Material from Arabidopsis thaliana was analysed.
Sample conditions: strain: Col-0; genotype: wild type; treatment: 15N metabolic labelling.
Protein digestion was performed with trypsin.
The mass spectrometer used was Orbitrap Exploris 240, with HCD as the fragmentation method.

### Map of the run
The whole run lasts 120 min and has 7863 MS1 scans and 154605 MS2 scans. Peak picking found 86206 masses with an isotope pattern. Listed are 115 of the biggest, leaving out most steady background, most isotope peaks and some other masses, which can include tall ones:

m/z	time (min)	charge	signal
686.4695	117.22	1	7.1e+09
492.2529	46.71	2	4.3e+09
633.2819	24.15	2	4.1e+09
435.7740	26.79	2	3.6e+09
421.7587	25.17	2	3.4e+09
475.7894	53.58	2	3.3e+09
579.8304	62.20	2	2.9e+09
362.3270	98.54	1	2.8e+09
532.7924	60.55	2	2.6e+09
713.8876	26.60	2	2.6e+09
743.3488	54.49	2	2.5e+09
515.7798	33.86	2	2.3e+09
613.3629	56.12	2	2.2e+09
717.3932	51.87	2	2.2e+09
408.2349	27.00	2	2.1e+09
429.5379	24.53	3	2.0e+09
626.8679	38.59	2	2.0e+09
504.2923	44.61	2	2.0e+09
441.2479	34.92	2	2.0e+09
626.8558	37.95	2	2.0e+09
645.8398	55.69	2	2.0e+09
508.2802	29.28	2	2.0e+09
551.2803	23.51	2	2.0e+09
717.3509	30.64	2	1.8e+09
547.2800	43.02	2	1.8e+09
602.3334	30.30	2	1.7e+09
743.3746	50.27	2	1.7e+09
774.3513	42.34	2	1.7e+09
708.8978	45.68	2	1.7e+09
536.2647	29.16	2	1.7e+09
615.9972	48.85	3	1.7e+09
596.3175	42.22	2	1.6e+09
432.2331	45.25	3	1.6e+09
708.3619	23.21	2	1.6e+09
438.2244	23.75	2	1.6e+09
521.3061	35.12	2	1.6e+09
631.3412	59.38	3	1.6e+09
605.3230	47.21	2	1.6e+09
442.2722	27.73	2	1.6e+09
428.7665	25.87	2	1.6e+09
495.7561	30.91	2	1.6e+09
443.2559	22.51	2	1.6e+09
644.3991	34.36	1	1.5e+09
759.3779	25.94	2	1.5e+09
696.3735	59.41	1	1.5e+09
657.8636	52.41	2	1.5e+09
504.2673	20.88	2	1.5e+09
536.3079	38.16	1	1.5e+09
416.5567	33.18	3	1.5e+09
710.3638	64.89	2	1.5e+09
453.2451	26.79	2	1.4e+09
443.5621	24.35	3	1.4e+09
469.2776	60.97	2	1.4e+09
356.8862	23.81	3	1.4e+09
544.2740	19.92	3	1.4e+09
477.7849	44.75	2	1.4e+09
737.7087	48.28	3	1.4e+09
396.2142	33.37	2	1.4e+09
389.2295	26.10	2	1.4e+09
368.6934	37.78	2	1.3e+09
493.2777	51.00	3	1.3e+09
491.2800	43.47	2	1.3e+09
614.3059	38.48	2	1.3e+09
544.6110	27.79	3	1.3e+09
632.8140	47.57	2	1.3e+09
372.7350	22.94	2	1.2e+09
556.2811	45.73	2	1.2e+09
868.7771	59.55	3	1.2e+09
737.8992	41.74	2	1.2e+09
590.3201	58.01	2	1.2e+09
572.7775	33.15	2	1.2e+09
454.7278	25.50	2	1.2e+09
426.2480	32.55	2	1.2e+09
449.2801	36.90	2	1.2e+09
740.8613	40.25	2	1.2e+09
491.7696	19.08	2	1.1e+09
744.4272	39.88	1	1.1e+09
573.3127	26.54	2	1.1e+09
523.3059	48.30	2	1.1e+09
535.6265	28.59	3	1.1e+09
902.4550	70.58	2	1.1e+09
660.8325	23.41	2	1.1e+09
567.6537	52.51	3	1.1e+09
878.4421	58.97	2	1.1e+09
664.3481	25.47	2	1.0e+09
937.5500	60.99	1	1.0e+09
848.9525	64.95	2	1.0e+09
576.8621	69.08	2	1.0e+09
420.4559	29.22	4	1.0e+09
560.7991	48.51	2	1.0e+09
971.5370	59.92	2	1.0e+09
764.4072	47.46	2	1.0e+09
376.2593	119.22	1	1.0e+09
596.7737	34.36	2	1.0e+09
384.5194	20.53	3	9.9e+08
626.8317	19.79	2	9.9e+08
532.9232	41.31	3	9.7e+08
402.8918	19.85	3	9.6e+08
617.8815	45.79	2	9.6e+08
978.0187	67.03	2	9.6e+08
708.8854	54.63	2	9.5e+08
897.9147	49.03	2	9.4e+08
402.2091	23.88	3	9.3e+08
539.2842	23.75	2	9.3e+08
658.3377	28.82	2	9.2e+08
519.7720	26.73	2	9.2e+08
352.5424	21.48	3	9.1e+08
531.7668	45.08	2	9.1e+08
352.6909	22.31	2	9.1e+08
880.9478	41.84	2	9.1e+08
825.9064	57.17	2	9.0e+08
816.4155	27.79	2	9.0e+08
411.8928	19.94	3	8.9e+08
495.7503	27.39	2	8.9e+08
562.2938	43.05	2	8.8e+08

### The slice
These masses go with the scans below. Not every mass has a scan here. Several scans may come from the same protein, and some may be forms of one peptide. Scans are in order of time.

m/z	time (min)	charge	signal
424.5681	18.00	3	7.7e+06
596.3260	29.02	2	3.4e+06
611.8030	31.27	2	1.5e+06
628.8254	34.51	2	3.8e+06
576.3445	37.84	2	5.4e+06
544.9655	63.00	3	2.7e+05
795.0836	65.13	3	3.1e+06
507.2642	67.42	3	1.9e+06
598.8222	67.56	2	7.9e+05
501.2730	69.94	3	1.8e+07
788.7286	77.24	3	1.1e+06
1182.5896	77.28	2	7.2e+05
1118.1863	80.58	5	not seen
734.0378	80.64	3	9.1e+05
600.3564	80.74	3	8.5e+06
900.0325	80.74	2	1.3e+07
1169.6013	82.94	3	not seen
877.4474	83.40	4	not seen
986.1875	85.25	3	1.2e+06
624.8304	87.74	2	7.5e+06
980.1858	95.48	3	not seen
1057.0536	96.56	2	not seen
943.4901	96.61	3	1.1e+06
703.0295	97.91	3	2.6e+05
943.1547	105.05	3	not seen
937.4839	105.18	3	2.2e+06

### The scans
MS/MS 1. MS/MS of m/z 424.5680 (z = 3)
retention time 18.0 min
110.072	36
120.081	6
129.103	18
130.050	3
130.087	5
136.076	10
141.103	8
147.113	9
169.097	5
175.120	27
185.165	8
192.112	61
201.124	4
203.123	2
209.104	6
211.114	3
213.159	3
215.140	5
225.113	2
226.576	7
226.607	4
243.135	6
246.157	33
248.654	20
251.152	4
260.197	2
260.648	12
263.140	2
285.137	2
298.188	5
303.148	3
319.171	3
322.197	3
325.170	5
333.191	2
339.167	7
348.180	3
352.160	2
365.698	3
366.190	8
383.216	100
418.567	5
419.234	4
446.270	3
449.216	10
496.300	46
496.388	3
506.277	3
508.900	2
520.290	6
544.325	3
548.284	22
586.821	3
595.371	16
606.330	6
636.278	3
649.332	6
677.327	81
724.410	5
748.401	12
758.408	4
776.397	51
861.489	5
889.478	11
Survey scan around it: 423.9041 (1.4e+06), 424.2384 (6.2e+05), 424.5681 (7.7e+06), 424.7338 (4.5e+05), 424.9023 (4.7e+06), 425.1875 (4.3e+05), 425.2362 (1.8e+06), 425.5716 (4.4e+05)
What each peak is: none made
Candidate: no confident match

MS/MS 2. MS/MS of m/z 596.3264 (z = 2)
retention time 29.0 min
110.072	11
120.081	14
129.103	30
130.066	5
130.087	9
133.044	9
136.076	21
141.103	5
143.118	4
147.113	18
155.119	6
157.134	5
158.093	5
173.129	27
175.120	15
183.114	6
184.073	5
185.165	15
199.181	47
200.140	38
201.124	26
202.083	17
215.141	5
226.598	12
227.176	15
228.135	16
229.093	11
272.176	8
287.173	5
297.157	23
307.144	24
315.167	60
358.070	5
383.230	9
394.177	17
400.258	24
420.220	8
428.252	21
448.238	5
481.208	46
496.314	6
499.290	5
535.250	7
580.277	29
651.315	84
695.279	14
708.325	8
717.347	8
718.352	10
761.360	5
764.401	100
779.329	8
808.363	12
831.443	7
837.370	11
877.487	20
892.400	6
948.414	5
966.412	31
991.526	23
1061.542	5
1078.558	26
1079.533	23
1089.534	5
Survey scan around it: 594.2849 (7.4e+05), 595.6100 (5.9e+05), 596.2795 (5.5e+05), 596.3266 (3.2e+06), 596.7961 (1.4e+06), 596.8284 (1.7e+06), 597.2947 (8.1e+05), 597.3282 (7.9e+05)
What each peak is:
147.113: y1
307.144: y2
394.177: y3
481.208: y4
580.277: y5
651.315: y6
764.401: y7
877.487: y8
991.526: y9
1078.558: y10
201.124: b2
315.167: b3
428.252: b4
129.103: y1-18
130.087: y1-17
1061.542: y10-17
183.114: b2-18
297.157: b3-18
173.129: a2
287.173: a3
400.258: a4
184.073: internal SN-18
199.181: internal II-28
200.140: internal NI-28
202.083: internal SN
227.176: internal II
228.135: internal NI
133.044: imm(C(cam))
Candidate: ISNIIAVSSC(+57.02)K [0.99]
Source protein: Fe-S cluster assembly factor HCF101, chloroplastic (HCF101, Q6STH5)
Probably mixed in: GKEEGYDVVLC(+57.02)DTSGR (3+, m/z 595.61): y1 175.120, y4 420.220, y5 535.250, y6 695.279, y7 808.363

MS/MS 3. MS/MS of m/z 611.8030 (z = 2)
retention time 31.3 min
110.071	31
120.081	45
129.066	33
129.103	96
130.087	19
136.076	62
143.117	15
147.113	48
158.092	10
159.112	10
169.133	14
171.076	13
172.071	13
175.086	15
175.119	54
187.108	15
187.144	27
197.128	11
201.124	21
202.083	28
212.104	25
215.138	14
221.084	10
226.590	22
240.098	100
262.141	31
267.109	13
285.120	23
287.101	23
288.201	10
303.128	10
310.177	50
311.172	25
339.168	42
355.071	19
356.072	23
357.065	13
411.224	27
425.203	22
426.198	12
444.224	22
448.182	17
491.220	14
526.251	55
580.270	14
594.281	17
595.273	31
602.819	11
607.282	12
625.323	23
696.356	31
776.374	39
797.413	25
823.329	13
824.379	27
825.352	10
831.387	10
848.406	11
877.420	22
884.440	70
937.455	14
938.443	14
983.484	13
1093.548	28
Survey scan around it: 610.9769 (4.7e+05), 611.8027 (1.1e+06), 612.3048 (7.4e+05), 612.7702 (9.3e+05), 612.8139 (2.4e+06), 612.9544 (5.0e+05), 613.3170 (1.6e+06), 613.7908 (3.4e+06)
What each peak is:
147.113: y1
262.141: y2
425.203: y3
526.251: y4
625.323: y5
696.356: y6
797.413: y7
884.440: y8
240.098: b2
339.168: b3
426.198: b4
129.103: y1-18
130.087: y1-17
1093.548: y10-18
580.270: b6-18
212.104: a2
311.172: a3
136.076: imm(Y)
Candidate: (-17.03)-QQVSTAVTYDK [0.99]
Source protein: Fe-S cluster assembly factor HCF101, chloroplastic (HCF101, Q6STH5)

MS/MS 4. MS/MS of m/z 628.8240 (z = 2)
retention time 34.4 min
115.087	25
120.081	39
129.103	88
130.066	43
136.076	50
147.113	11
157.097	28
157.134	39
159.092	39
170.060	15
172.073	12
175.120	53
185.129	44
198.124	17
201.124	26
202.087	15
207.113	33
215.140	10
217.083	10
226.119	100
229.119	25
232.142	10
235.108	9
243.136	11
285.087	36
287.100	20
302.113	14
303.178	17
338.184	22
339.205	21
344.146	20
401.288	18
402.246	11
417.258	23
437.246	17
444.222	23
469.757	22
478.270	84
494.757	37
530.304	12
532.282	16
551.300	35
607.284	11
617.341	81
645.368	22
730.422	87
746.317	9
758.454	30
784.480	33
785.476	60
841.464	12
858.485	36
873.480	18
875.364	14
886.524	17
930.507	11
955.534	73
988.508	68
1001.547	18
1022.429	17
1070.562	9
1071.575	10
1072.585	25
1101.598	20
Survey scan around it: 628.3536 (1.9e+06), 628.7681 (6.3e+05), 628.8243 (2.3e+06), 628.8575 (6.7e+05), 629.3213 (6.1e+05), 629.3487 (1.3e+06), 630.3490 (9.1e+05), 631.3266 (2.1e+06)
What each peak is:
175.120: y1
232.142: y2
303.178: y3
402.246: y4
530.304: y5
617.341: y6
730.422: y7
858.485: y8
955.534: y9
478.270: y9^2+
1070.562: y10
302.113: b2
841.464: y8-17
469.757: y9-17^2+
339.205: internal PQI
159.092: imm(W)
Candidate: WDPQISQVAGR [0.99]
Source protein: hypothetical protein (AXX17_At1g61270, A0A178W1I8)

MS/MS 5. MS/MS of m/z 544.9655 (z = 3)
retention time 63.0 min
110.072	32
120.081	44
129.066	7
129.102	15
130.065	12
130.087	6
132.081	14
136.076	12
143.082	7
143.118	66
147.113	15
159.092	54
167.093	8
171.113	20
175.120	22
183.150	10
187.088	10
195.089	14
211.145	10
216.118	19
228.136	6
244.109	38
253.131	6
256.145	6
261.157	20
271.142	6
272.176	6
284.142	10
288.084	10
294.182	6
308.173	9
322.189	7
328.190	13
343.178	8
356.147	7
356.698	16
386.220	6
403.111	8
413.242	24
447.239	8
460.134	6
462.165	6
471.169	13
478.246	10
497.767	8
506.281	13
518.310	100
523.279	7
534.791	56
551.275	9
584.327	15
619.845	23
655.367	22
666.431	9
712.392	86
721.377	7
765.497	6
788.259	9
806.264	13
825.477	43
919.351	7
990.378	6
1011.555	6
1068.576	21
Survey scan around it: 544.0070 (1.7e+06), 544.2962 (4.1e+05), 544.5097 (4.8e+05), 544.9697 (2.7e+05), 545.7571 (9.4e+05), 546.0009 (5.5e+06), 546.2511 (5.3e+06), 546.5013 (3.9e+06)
What each peak is:
147.113: y1
413.242: b4
655.367: b6
712.392: b7
825.477: b8
129.102: y1-18
130.087: y1-17
Candidate: IDLALEGLVSDSDRK selected as M+2 [0.30]
Source protein: ATPase family AAA domain-containing protein FIGL1 (FIGL1, F4JEX5), if the peptide is right

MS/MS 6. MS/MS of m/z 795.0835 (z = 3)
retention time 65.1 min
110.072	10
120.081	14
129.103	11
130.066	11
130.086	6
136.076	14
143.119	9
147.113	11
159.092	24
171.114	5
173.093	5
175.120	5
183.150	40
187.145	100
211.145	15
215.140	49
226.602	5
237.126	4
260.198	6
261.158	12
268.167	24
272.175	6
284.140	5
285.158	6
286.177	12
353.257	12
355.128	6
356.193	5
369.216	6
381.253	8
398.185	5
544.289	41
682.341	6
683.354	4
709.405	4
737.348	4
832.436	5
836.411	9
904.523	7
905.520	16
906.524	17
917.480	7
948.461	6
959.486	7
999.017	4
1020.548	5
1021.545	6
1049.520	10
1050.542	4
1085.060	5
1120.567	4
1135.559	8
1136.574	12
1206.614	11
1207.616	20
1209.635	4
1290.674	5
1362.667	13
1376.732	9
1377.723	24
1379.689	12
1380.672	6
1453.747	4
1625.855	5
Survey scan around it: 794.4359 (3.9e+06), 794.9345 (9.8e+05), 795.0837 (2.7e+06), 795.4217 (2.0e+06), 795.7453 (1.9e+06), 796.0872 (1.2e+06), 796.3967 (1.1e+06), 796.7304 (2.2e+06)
What each peak is:
147.113: y1
1136.574: y10
1377.723: y13
917.480: y17^2+
171.114: b2
832.436: b16^2+
1050.542: b20^2+
129.103: y1-18
130.086: y1-17
143.119: a2
110.072: imm(H)
Candidate: AVEHLDDLLGALSELSDLHAHK [0.40]

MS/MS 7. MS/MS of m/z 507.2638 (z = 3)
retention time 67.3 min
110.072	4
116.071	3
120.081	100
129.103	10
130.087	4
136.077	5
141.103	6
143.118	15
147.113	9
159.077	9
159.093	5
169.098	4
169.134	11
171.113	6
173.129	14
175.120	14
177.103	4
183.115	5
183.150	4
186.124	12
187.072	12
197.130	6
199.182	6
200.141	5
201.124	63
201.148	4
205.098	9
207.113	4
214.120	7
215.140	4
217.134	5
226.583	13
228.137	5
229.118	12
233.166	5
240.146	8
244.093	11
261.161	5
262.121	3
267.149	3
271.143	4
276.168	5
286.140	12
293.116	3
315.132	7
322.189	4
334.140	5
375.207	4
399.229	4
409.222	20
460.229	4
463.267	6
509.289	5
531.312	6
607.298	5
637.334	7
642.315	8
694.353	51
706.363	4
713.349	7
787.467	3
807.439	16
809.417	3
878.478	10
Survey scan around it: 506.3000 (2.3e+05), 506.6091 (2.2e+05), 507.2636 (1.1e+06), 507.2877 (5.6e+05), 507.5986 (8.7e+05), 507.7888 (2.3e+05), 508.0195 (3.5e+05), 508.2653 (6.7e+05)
What each peak is:
175.120: y1
322.189: y2
409.222: y3
637.334: y5
694.353: y6
807.439: y7
878.478: y8
229.118: b2
286.140: b3
399.229: b4
642.315: b6
713.349: b7
809.417: b8-17
201.124: a2
143.118: internal LG-28
159.077: internal GE-28
171.113: internal LG
187.072: internal GE
200.141: internal IN-28
228.137: internal IN
244.093: internal NE
315.132: internal NEA
120.081: imm(F)
Candidate: DLGINEALGEVSFR [0.99]
Source protein: Fe-S cluster assembly factor HCF101, chloroplastic (HCF101, Q6STH5)

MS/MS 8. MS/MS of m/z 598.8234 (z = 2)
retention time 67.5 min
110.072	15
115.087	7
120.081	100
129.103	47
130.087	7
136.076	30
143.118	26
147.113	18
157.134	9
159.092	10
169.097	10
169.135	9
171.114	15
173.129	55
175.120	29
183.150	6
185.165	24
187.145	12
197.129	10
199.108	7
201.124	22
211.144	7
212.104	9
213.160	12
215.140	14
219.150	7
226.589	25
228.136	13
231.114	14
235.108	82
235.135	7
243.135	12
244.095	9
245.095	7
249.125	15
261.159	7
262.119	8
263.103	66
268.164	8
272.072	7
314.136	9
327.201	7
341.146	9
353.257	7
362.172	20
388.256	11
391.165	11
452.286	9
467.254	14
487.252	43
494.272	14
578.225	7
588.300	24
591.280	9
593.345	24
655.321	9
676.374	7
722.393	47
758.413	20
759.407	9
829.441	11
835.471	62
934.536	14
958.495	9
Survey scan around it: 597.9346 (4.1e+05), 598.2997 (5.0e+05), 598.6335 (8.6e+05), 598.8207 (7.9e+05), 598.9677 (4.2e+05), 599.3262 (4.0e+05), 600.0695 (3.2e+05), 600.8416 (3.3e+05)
What each peak is:
175.120: y1
494.272: y4
593.345: y5
722.393: y6
835.471: y7
934.536: y8
263.103: b2
362.172: b3
245.095: b2-18
235.108: a2
120.081: imm(F)
Candidate: DFVLEVTAFR [0.99]
Source protein: B3 domain-containing protein REM19 (REM19, Q9XIB5)
Probably mixed in: SLFNEMLEAGLTPNEK (3+, m/z 598.30): y1 147.113, b2 201.124, y4 487.252, y5 588.300, b5 591.280, y8 829.441

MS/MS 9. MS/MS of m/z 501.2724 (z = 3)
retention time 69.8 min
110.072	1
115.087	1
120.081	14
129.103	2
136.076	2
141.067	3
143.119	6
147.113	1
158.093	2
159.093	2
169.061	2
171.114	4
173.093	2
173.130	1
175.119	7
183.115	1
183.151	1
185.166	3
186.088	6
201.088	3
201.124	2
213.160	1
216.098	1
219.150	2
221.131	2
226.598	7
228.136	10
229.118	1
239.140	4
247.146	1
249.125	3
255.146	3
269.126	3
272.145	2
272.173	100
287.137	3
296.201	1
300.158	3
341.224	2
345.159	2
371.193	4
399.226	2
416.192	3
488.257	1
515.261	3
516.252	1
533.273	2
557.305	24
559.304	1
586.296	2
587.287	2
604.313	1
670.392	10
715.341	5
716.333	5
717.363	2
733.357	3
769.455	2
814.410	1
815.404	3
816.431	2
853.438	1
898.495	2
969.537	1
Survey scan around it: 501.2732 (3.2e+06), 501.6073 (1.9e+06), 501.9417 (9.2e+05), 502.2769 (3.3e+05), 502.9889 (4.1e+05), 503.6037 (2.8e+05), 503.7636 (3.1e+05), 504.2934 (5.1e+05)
What each peak is:
175.119: y1
272.173: y2
557.305: y5
670.392: y6
769.455: y7
898.495: y8
969.537: y9
186.088: b2
287.137: b3
533.273: b5
604.313: b6
733.357: b7
255.146: y2-17
169.061: b2-17
269.126: b3-18
416.192: b4-18
515.261: b5-18
516.252: b5-17
586.296: b6-18
587.287: b6-17
715.341: b7-18
716.333: b7-17
814.410: b8-18
815.404: b8-17
158.093: a2
143.119: internal VA-28
171.114: internal VA
173.093: internal AE-28
185.166: internal VL-28
201.088: internal AE
201.124: internal EV-28
213.160: internal VL
216.098: internal NT
219.150: internal FV-28
221.131: internal TF-28
229.118: internal EV
247.146: internal FV
249.125: internal TF
300.158: internal VAE
399.226: internal VAEV
120.081: imm(F)
Candidate: ANTFVAEVLGLDPR [0.99]
Source protein: Malate dehydrogenase 2, peroxisomal (PMDH2, Q9ZP05)

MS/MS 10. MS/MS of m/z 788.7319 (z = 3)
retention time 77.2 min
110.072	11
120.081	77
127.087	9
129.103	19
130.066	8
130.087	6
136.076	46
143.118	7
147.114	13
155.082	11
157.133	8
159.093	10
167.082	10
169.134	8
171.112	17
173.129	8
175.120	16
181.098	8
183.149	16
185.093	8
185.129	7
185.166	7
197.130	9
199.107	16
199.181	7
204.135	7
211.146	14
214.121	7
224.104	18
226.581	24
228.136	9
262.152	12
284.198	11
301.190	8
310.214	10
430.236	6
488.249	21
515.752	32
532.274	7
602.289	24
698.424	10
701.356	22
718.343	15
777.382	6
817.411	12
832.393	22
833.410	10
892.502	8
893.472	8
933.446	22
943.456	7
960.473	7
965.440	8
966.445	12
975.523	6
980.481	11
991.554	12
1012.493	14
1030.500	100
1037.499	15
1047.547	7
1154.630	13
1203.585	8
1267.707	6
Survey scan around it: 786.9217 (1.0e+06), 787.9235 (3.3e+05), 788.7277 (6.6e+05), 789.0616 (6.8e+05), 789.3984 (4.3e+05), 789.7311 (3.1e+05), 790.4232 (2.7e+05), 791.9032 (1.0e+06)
What each peak is:
175.120: y1
262.152: y2
488.249: y4
602.289: y5
701.356: y6
832.393: y7
933.446: y8
1030.500: y9
515.752: y9^2+
532.274: b5
718.343: b7
817.411: b8
980.481: b9
1037.499: b10
1012.493: y9-18
965.440: y18-18^2+
1203.585: b12-18
129.103: a2
127.087: internal GP-28
143.118: internal GI-28
155.082: internal GP
167.082: internal PS-18
171.112: internal GI
181.098: internal PT-18
183.149: internal LP-28
185.093: internal PS
199.107: internal PT
211.146: internal LP
214.121: internal VN
120.081: imm(F)
136.076: imm(Y)
Candidate: VGIFDADVYGPSLPTMVNPESR [0.99]
Source protein: Fe-S cluster assembly factor HCF101, chloroplastic (HCF101, Q6STH5)

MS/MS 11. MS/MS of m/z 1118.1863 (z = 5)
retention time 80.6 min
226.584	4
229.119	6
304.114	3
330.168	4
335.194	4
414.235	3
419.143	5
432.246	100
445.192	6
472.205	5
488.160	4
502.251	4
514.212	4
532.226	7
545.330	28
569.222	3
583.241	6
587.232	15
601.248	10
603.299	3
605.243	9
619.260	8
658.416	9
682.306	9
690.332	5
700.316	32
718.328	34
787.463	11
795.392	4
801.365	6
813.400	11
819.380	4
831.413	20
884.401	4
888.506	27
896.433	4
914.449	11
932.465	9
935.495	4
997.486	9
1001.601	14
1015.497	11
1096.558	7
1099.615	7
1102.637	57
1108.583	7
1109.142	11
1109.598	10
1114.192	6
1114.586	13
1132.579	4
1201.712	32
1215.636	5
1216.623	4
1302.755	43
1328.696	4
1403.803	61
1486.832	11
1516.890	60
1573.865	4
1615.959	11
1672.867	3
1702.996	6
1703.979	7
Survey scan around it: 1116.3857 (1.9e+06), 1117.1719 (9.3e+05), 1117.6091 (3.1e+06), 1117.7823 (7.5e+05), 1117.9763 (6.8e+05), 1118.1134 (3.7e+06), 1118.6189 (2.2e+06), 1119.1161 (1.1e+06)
What each peak is: none made
Candidate: no reliable match
Several fragments fit a peptide of similar m/z: IDTDSSVLTTVTLTEILPSTK (2+, m/z 1117.61): b2 229.119, b3 330.168, y3 335.194, y4 432.246, b4 445.192, b5 532.226, y5 545.330, b6 619.260, y6 658.416, b7 718.328, b8 831.413, y8 888.506, y10 1102.637, b11 1132.579, y11 1201.712, y12 1302.755, y13 1403.803, y14 1516.890, y15 1615.959

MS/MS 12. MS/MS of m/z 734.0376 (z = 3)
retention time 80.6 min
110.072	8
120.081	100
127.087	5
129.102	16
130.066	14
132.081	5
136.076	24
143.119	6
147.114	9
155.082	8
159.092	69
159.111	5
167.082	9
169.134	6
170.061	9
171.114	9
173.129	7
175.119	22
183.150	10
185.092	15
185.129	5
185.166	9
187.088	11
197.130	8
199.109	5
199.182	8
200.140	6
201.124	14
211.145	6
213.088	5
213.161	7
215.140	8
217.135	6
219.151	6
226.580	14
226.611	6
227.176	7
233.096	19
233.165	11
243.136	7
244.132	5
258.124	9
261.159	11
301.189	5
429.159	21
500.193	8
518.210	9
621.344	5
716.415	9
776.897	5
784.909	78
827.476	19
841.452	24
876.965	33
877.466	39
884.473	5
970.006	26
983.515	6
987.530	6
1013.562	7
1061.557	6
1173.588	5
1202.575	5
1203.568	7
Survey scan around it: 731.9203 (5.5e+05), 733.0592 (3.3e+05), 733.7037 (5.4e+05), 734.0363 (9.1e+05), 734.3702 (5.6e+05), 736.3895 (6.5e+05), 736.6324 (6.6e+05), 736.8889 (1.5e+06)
What each peak is:
175.119: y1
1202.575: y9
784.909: y12^2+
841.452: y13^2+
876.965: y14^2+
970.006: y15^2+
518.210: b4
429.159: b3-18
500.193: b4-18
233.096: a2
183.150: internal LP-28
185.129: internal AL
211.145: internal LP
258.124: internal WA
120.081: imm(F)
136.076: imm(Y)
159.092: imm(W)
877.466: y14^2+ M+1
1203.568: y9 M+1
Candidate: EMWALPIRPYGFWTFER selected as M+1 [0.90]
Source protein: hypothetical protein (AXX17_At1g61270, A0A178W1I8)

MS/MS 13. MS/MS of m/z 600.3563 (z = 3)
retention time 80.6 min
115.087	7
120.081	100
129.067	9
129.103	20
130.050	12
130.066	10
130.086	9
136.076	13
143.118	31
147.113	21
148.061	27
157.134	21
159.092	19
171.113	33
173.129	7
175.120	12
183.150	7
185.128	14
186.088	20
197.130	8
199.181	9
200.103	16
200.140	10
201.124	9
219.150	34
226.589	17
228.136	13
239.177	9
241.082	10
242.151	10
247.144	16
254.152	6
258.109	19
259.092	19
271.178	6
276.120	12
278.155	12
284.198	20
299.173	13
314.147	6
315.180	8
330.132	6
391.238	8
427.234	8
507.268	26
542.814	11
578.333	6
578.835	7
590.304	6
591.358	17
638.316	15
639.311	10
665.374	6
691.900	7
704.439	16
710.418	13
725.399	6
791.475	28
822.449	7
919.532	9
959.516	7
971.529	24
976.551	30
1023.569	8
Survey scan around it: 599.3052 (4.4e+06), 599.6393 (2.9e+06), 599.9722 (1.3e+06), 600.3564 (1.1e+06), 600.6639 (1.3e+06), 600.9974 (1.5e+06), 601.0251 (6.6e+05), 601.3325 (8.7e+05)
What each peak is:
147.113: y1
278.155: y2
391.238: y3
591.358: y5
704.439: y6
791.475: y7
919.532: y8
976.551: y9
171.113: b2
284.198: b3
710.418: b9
129.103: y1-18
130.086: y1-17
959.516: y9-17
143.118: a2
186.088: internal AGG
200.103: internal GAA
228.136: internal GGI
242.151: internal LGA
299.173: internal IGQ
Candidate: VAILGAAGGIGQSLSLLMK [0.99]
Source protein: Malate dehydrogenase 2, peroxisomal (PMDH2, Q9ZP05)

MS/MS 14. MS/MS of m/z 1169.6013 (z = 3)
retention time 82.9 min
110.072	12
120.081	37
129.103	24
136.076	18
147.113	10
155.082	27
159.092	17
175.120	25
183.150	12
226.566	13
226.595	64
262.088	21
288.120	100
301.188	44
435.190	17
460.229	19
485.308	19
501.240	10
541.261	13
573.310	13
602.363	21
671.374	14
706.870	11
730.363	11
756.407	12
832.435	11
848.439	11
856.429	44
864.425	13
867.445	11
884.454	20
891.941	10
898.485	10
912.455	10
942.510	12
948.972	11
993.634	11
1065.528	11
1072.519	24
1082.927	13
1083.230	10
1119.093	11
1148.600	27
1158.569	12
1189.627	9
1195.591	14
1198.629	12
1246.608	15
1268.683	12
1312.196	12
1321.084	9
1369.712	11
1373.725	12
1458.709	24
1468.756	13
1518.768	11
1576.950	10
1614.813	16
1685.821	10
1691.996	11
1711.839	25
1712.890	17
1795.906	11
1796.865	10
What each peak is:
175.120: y1
602.363: y6
848.439: y8
1072.519: y10
1458.709: y14
1614.813: y16
1711.839: y17
856.429: y17^2+
891.941: y18^2+
948.972: y19^2+
1468.756: y28^2+
262.088: b2
706.870: b12^2+
756.407: b13^2+
1795.906: b16
898.485: b16^2+
288.120: internal TAD
541.261: internal PGVTAD
110.072: imm(H)
136.076: imm(Y)
Candidate: M(+15.99)NPLVSLLHLYDVVNAPGVTADVSHMDTGAVVR [0.90]
Source protein: Malate dehydrogenase 2, peroxisomal (PMDH2, Q9ZP05)

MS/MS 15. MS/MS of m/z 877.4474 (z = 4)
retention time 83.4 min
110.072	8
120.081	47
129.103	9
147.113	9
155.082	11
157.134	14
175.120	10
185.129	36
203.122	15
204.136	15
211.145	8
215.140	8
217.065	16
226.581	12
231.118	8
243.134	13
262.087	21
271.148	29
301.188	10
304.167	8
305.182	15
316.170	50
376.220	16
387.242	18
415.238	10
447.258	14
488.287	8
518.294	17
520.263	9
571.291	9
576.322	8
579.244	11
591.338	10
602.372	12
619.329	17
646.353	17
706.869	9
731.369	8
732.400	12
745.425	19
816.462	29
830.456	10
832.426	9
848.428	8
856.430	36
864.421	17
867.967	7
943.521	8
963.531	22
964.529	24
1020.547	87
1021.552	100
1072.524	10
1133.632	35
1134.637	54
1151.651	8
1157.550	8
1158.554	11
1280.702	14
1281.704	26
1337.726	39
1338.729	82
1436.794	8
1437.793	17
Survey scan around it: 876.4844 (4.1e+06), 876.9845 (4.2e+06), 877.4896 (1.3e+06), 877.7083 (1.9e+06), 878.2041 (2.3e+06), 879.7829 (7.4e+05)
The same neutral mass as scan 14, at another charge and at about the same time. Shared peaks include scan 14's b2, b12^2+, y1, y8, y10 and y17^2+.
What each peak is:
175.120: y1
848.428: y8
1072.524: y10
856.430: y17^2+
262.087: b2
571.291: b5
1021.552: b9
1134.637: b10
706.869: b12^2+
110.072: imm(H)
Candidate: M(+15.99)NPLVSLLHLYDVVNAPGVTADVSHMDTGAVVR [0.90]
Source protein: Malate dehydrogenase 2, peroxisomal (PMDH2, Q9ZP05)
Probably mixed in: LAMVGFLGFAVQAAATGK (2+, m/z 876.48): y1 147.113, b2 185.129, y2 204.136, y3 305.182, b3 316.170, y4 376.220, b4 415.238, y5 447.258, y6 518.294, b6 619.329, y7 646.353, y8 745.425, y9 816.462, y10 963.531, y11 1020.547, y12 1133.632, y13 1280.702, y14 1337.726, y15 1436.794

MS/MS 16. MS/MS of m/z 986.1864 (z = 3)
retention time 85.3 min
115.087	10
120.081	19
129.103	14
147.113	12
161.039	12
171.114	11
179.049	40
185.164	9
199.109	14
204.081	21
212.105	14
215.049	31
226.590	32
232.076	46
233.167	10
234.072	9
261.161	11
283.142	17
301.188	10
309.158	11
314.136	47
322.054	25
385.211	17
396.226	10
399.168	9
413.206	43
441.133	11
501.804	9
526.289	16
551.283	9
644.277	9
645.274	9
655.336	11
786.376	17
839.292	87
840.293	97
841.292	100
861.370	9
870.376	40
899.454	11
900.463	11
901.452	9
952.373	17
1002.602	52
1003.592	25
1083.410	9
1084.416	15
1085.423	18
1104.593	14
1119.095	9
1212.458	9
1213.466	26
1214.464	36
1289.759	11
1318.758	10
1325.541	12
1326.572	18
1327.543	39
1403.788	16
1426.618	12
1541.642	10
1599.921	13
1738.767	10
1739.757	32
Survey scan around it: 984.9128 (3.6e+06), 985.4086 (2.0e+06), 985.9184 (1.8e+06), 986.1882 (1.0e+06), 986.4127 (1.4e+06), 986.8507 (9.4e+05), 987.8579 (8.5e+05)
What each peak is:
147.113: y1
1002.602: y9
501.804: y9^2+
1289.759: y12
1403.788: y13
1599.921: y15
1318.758: y25^2+
129.103: y1-18
120.081: imm(F)
Candidate: C(+57.02)C(+57.02)PNAIVN(+0.98)LISNPVNSTVPIAAEVFKK [0.15] or C(+57.02)C(+57.02)PN(+0.98)AIVNLISNPVNSTVPIAAEVFKK [0.15] or C(+57.02)C(+57.02)PNAIVNLISNPVNSTVPIAAEVFKK selected as M+1 [0.15] or C(+57.02)C(+57.02)PNAIVNLISN(+0.98)PVNSTVPIAAEVFKK [0.10]
Source protein: Malate dehydrogenase 2, peroxisomal (PMDH2, Q9ZP05), if the peptide is right

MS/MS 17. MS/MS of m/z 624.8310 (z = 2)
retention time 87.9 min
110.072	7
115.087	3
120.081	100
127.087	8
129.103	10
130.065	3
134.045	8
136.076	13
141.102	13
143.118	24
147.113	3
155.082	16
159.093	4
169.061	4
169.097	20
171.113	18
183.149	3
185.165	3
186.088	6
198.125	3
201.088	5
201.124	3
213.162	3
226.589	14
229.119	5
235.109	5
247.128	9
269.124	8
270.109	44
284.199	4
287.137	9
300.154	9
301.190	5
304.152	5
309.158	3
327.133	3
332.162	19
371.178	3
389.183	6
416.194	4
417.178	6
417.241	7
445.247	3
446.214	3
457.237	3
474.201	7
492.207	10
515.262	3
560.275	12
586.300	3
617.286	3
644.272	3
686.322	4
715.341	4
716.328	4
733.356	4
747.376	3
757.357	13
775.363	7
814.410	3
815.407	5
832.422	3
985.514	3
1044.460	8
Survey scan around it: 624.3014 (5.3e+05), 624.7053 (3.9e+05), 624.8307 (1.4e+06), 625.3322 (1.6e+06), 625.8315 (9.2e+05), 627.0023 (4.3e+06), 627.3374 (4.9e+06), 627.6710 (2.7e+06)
Against scan 9, this peptide measures about 253.15 Da lighter. Shared peaks include scan 9's b2, b3 and b7. Moved by the same mass: scan 9's y5 to 304.152 (y3 here), y6 to 417.241 (y4 here).
What each peak is:
134.045: y1
247.128: y2
304.152: y3
417.241: y4
186.088: b2
287.137: b3
733.356: b7
832.422: b8
229.119: y2-18
169.061: b2-17
269.124: b3-18
270.109: b3-17
416.194: b4-18
417.178: b4-17
515.262: b5-18
586.300: b6-18
715.341: b7-18
716.328: b7-17
814.410: b8-18
815.407: b8-17
985.514: b10-17
143.118: internal VA-28
171.113: internal VA
185.165: internal VL-28
201.088: internal AE
213.162: internal VL
284.199: internal LGL
120.081: imm(F)
Candidate: ANTFVAEVLGLD [0.99]
Source protein: Malate dehydrogenase 2, peroxisomal (PMDH2, Q9ZP05)

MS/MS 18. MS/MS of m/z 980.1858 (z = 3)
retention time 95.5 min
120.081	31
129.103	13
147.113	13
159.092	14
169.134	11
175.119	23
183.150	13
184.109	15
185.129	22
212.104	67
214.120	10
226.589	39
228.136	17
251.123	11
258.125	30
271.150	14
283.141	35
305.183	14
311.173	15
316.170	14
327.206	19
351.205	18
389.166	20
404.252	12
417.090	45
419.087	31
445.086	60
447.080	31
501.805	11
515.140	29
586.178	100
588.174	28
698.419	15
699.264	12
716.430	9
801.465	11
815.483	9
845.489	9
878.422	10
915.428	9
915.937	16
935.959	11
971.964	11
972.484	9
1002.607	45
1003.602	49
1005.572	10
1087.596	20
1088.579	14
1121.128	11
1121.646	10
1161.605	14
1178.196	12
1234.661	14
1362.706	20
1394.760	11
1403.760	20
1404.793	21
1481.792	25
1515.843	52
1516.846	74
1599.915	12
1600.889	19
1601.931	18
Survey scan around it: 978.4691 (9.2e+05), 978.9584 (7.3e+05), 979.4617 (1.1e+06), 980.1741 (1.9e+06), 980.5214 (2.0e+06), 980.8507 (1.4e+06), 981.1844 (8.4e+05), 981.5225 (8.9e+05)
What each peak is:
147.113: y1
1002.607: y9
501.805: y9^2+
1599.915: y15
515.140: b4
586.178: b5
699.264: b6
129.103: y1-18
1005.572: y19-17^2+
120.081: imm(F)
1003.602: y9 M+1
Candidate: C(+39.99)C(+57.02)PNAIVNLISNPVNSTVPIAAEVFKK [0.40]
Source protein: Malate dehydrogenase 2, peroxisomal (PMDH2, Q9ZP05), if the peptide is right

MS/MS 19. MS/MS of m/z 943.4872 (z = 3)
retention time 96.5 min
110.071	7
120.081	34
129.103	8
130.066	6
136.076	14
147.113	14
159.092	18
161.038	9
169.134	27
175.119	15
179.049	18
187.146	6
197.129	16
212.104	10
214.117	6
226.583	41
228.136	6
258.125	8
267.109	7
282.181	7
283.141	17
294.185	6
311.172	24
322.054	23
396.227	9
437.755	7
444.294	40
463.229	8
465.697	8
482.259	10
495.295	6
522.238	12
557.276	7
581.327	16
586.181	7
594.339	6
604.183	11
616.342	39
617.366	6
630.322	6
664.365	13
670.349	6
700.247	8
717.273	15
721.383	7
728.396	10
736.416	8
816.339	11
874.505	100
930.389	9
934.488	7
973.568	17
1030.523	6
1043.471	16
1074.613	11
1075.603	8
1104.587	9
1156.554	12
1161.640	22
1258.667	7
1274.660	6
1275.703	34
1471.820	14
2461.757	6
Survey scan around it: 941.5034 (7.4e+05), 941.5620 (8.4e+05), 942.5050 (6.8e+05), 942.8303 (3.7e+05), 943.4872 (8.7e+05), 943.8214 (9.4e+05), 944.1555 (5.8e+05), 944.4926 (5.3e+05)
What each peak is:
147.113: y1
294.185: y2
197.129: y3^2+
664.365: y6
874.505: y8
437.755: y8^2+
973.568: y9
1074.613: y10
1161.640: y11
581.327: y11^2+
1275.703: y12
1471.820: y14
736.416: y14^2+
604.183: b5
717.273: b6
816.339: b7
930.389: b8
1043.471: b9
1156.554: b10
129.103: y1-18
1258.667: y12-17
586.181: b5-18
700.247: b6-17
212.104: internal NP
214.117: internal VN
228.136: internal NL
282.181: internal PIA
311.172: internal NPV
482.259: internal PIAAE
120.081: imm(F)
Candidate: C(+57.02)C(+57.02)PN(+0.98)AIVNLISNPVNSTVPIAAEVFK [0.95]
Source protein: Malate dehydrogenase 2, peroxisomal (PMDH2, Q9ZP05)

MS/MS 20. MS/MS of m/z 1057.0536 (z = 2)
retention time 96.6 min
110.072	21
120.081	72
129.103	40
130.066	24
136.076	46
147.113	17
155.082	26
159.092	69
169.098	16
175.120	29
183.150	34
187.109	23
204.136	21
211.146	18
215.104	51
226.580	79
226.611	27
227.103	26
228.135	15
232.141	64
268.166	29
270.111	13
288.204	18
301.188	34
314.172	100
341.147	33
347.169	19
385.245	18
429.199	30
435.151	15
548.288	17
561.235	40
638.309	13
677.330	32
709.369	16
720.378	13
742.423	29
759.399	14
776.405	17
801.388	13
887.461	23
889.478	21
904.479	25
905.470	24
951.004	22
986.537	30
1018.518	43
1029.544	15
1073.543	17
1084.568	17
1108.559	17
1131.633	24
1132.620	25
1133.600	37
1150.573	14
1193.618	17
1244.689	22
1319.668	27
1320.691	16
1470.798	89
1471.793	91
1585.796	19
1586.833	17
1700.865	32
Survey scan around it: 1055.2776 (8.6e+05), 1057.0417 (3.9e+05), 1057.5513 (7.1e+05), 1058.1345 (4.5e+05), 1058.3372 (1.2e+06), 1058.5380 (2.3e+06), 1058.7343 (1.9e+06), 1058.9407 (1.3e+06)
What each peak is:
175.120: y1
288.204: y2
548.288: y4
677.330: y5
776.405: y6
889.478: y7
1018.518: y8
1244.689: y10
1470.798: y12
1585.796: y13
1700.865: y14
215.104: b2
314.172: b3
1319.668: b12-18
187.109: a2
429.199: internal DVVD
1471.793: y12 M+1
Candidate: VDVVDDPELLELVEMELR [0.90]
Source protein: Elongation factor Tu, mitochondrial (TUFA, Q9ZT91)

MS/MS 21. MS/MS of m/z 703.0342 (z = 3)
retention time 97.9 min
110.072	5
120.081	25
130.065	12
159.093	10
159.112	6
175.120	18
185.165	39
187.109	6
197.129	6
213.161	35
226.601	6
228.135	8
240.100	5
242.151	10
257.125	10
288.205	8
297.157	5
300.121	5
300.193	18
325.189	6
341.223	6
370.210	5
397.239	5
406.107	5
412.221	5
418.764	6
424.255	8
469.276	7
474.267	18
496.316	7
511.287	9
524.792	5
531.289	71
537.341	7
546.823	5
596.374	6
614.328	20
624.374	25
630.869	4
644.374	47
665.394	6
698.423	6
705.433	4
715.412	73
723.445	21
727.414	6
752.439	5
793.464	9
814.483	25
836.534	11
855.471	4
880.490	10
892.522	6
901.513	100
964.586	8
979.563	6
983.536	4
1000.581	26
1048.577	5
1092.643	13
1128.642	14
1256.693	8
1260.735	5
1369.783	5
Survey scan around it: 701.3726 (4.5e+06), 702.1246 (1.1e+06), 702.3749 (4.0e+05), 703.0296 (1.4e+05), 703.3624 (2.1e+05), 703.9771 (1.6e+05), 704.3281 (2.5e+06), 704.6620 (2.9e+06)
What each peak is:
175.120: y1
531.289: y4
644.374: y5
715.412: y6
242.151: b3
Candidate: AIGRNVSYDSEVTAILENR [0.65]
Source protein: hypothetical protein (At5g46230, A0A654G9E8), if the peptide is right

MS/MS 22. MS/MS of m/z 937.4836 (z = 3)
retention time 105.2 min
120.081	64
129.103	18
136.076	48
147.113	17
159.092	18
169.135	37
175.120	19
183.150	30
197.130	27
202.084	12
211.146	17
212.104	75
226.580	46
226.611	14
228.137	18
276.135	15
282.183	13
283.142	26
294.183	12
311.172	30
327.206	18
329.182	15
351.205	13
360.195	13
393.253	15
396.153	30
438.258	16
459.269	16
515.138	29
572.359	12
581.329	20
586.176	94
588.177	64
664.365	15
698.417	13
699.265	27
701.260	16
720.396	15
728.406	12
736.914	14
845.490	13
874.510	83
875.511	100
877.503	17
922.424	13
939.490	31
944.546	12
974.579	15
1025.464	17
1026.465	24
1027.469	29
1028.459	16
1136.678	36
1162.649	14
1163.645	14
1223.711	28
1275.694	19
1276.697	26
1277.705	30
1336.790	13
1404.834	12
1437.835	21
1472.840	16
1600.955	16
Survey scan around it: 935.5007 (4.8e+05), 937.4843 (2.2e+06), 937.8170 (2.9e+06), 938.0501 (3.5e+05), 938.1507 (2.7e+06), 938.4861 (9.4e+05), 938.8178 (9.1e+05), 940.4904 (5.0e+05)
What each peak is:
147.113: y1
294.183: y2
393.253: y3
197.130: y3^2+
664.365: y6
874.510: y8
581.329: y11^2+
1275.694: y12
515.138: b4
586.176: b5
699.265: b6
1025.464: b9
129.103: y1-18
282.183: internal PIA
283.142: internal PNA
311.172: internal NPV
327.206: internal IVN
120.081: imm(F)
1276.697: y12 M+1
1277.705: y12 M+2
Candidate: C(+39.99)C(+57.02)PNAIVNLISNPVNSTVPIAAEVFK [0.40]
Source protein: Malate dehydrogenase 2, peroxisomal (PMDH2, Q9ZP05), if the peptide is right

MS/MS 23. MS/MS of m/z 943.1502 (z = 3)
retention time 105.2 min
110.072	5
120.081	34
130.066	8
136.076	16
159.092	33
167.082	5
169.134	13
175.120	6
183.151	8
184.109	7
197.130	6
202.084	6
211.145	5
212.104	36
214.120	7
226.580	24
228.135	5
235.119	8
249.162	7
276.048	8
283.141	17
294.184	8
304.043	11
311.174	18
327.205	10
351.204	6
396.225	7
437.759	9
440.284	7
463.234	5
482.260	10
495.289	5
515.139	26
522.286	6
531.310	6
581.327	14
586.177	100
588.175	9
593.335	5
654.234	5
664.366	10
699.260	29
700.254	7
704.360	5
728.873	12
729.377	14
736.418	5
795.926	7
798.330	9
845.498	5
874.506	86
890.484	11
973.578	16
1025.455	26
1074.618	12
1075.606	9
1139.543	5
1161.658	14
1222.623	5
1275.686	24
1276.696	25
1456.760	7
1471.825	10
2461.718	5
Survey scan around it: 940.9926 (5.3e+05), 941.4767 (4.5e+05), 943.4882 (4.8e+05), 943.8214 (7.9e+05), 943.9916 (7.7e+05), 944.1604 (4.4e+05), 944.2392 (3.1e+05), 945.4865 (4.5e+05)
Against scan 19, the neutral mass is about 1.01 Da lighter. The peaks in common include scan 19's y8^2+, y9, y10, y11, y11^2+, y12, y14 and y14^2+.
What each peak is:
294.184: y2
197.130: y3^2+
522.286: y4
593.335: y5
664.366: y6
874.506: y8
437.759: y8^2+
973.578: y9
1074.618: y10
1161.658: y11
581.327: y11^2+
1275.686: y12
1471.825: y14
736.418: y14^2+
515.139: b4-17
586.177: b5-17
699.260: b6-17
798.330: b7-17
1025.455: b9-17
183.151: internal PI-28
184.109: internal PN-28
202.084: internal SN
211.145: internal PI
212.104: internal PN
214.120: internal VN
228.135: internal NL
283.141: internal PNA
311.174: internal NPV
327.205: internal IVN
396.225: internal PNAI
482.260: internal PIAAE
120.081: imm(F)
1276.696: y12 M+1
Candidate: C(+57.02)C(+57.02)PNAIVNLISNPVNSTVPIAAEVFK [0.90]
Source protein: Malate dehydrogenase 2, peroxisomal (PMDH2, Q9ZP05)

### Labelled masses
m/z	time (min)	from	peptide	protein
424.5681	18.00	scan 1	no label	-
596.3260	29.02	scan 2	ISNIIAVSSC(+57.02)K	HCF101
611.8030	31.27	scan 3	(-17.03)-QQVSTAVTYDK	HCF101
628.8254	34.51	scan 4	WDPQISQVAGR	hypothetical protein (A0A178W1I8)
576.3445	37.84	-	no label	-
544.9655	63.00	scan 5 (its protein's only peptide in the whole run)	IDLALEGLVSDSDRK selected as M+2 (only a guess)	FIGL1, if the peptide is right (rests on one peptide)
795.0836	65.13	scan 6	AVEHLDDLLGALSELSDLHAHK (only a guess)	-
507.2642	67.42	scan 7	DLGINEALGEVSFR	HCF101
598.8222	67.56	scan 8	DFVLEVTAFR	REM19
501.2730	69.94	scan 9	ANTFVAEVLGLDPR	PMDH2
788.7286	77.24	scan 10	VGIFDADVYGPSLPTMVNPESR	HCF101
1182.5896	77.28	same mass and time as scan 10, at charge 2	VGIFDADVYGPSLPTMVNPESR	HCF101
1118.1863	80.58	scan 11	no label	-
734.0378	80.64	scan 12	EMWALPIRPYGFWTFER selected as M+1	hypothetical protein (A0A178W1I8)
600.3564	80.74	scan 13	VAILGAAGGIGQSLSLLMK	PMDH2
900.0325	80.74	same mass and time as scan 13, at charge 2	VAILGAAGGIGQSLSLLMK	PMDH2
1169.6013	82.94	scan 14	M(+15.99)NPLVSLLHLYDVVNAPGVTADVSHMDTGAVVR	PMDH2
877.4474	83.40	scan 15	M(+15.99)NPLVSLLHLYDVVNAPGVTADVSHMDTGAVVR	PMDH2
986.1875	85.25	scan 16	C(+57.02)C(+57.02)PNAIVN(+0.98)LISNPVNSTVPIAAEVFKK (only a guess)	PMDH2, if the peptide is right
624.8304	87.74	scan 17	ANTFVAEVLGLD	PMDH2
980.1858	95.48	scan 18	C(+39.99)C(+57.02)PNAIVNLISNPVNSTVPIAAEVFKK (only a guess)	PMDH2, if the peptide is right
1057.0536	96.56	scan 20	VDVVDDPELLELVEMELR	TUFA
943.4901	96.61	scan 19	C(+57.02)C(+57.02)PN(+0.98)AIVNLISNPVNSTVPIAAEVFK	PMDH2
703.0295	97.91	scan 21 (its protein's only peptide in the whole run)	AIGRNVSYDSEVTAILENR (uncertain)	hypothetical protein (A0A654G9E8), if the peptide is right (rests on one peptide)
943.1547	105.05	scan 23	C(+57.02)C(+57.02)PNAIVNLISNPVNSTVPIAAEVFK	PMDH2
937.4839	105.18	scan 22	C(+39.99)C(+57.02)PNAIVNLISNPVNSTVPIAAEVFK (only a guess)	PMDH2, if the peptide is right

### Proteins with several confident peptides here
- Scans 2, 3, 7 and 10: 4 peptides of Fe-S cluster assembly factor HCF101, chloroplastic (HCF101, Q6STH5). These scans cover residues 107-120, 175-185, 208-229 and 424-434 of its 532 residues.
- Scans 4 and 12: 2 peptides of hypothetical protein (AXX17_At1g61270, A0A178W1I8). These scans cover residues 42-58 and 65-75 of its 98 residues.
- Scans 9, 13, 14, 15, 17, 19 and 23: 5 peptides of Malate dehydrogenase 2, peroxisomal (PMDH2, Q9ZP05). These scans cover residues 45-96, 149-174 and 195-208 of its 354 residues. Scans 16, 18 and 22 may belong here too.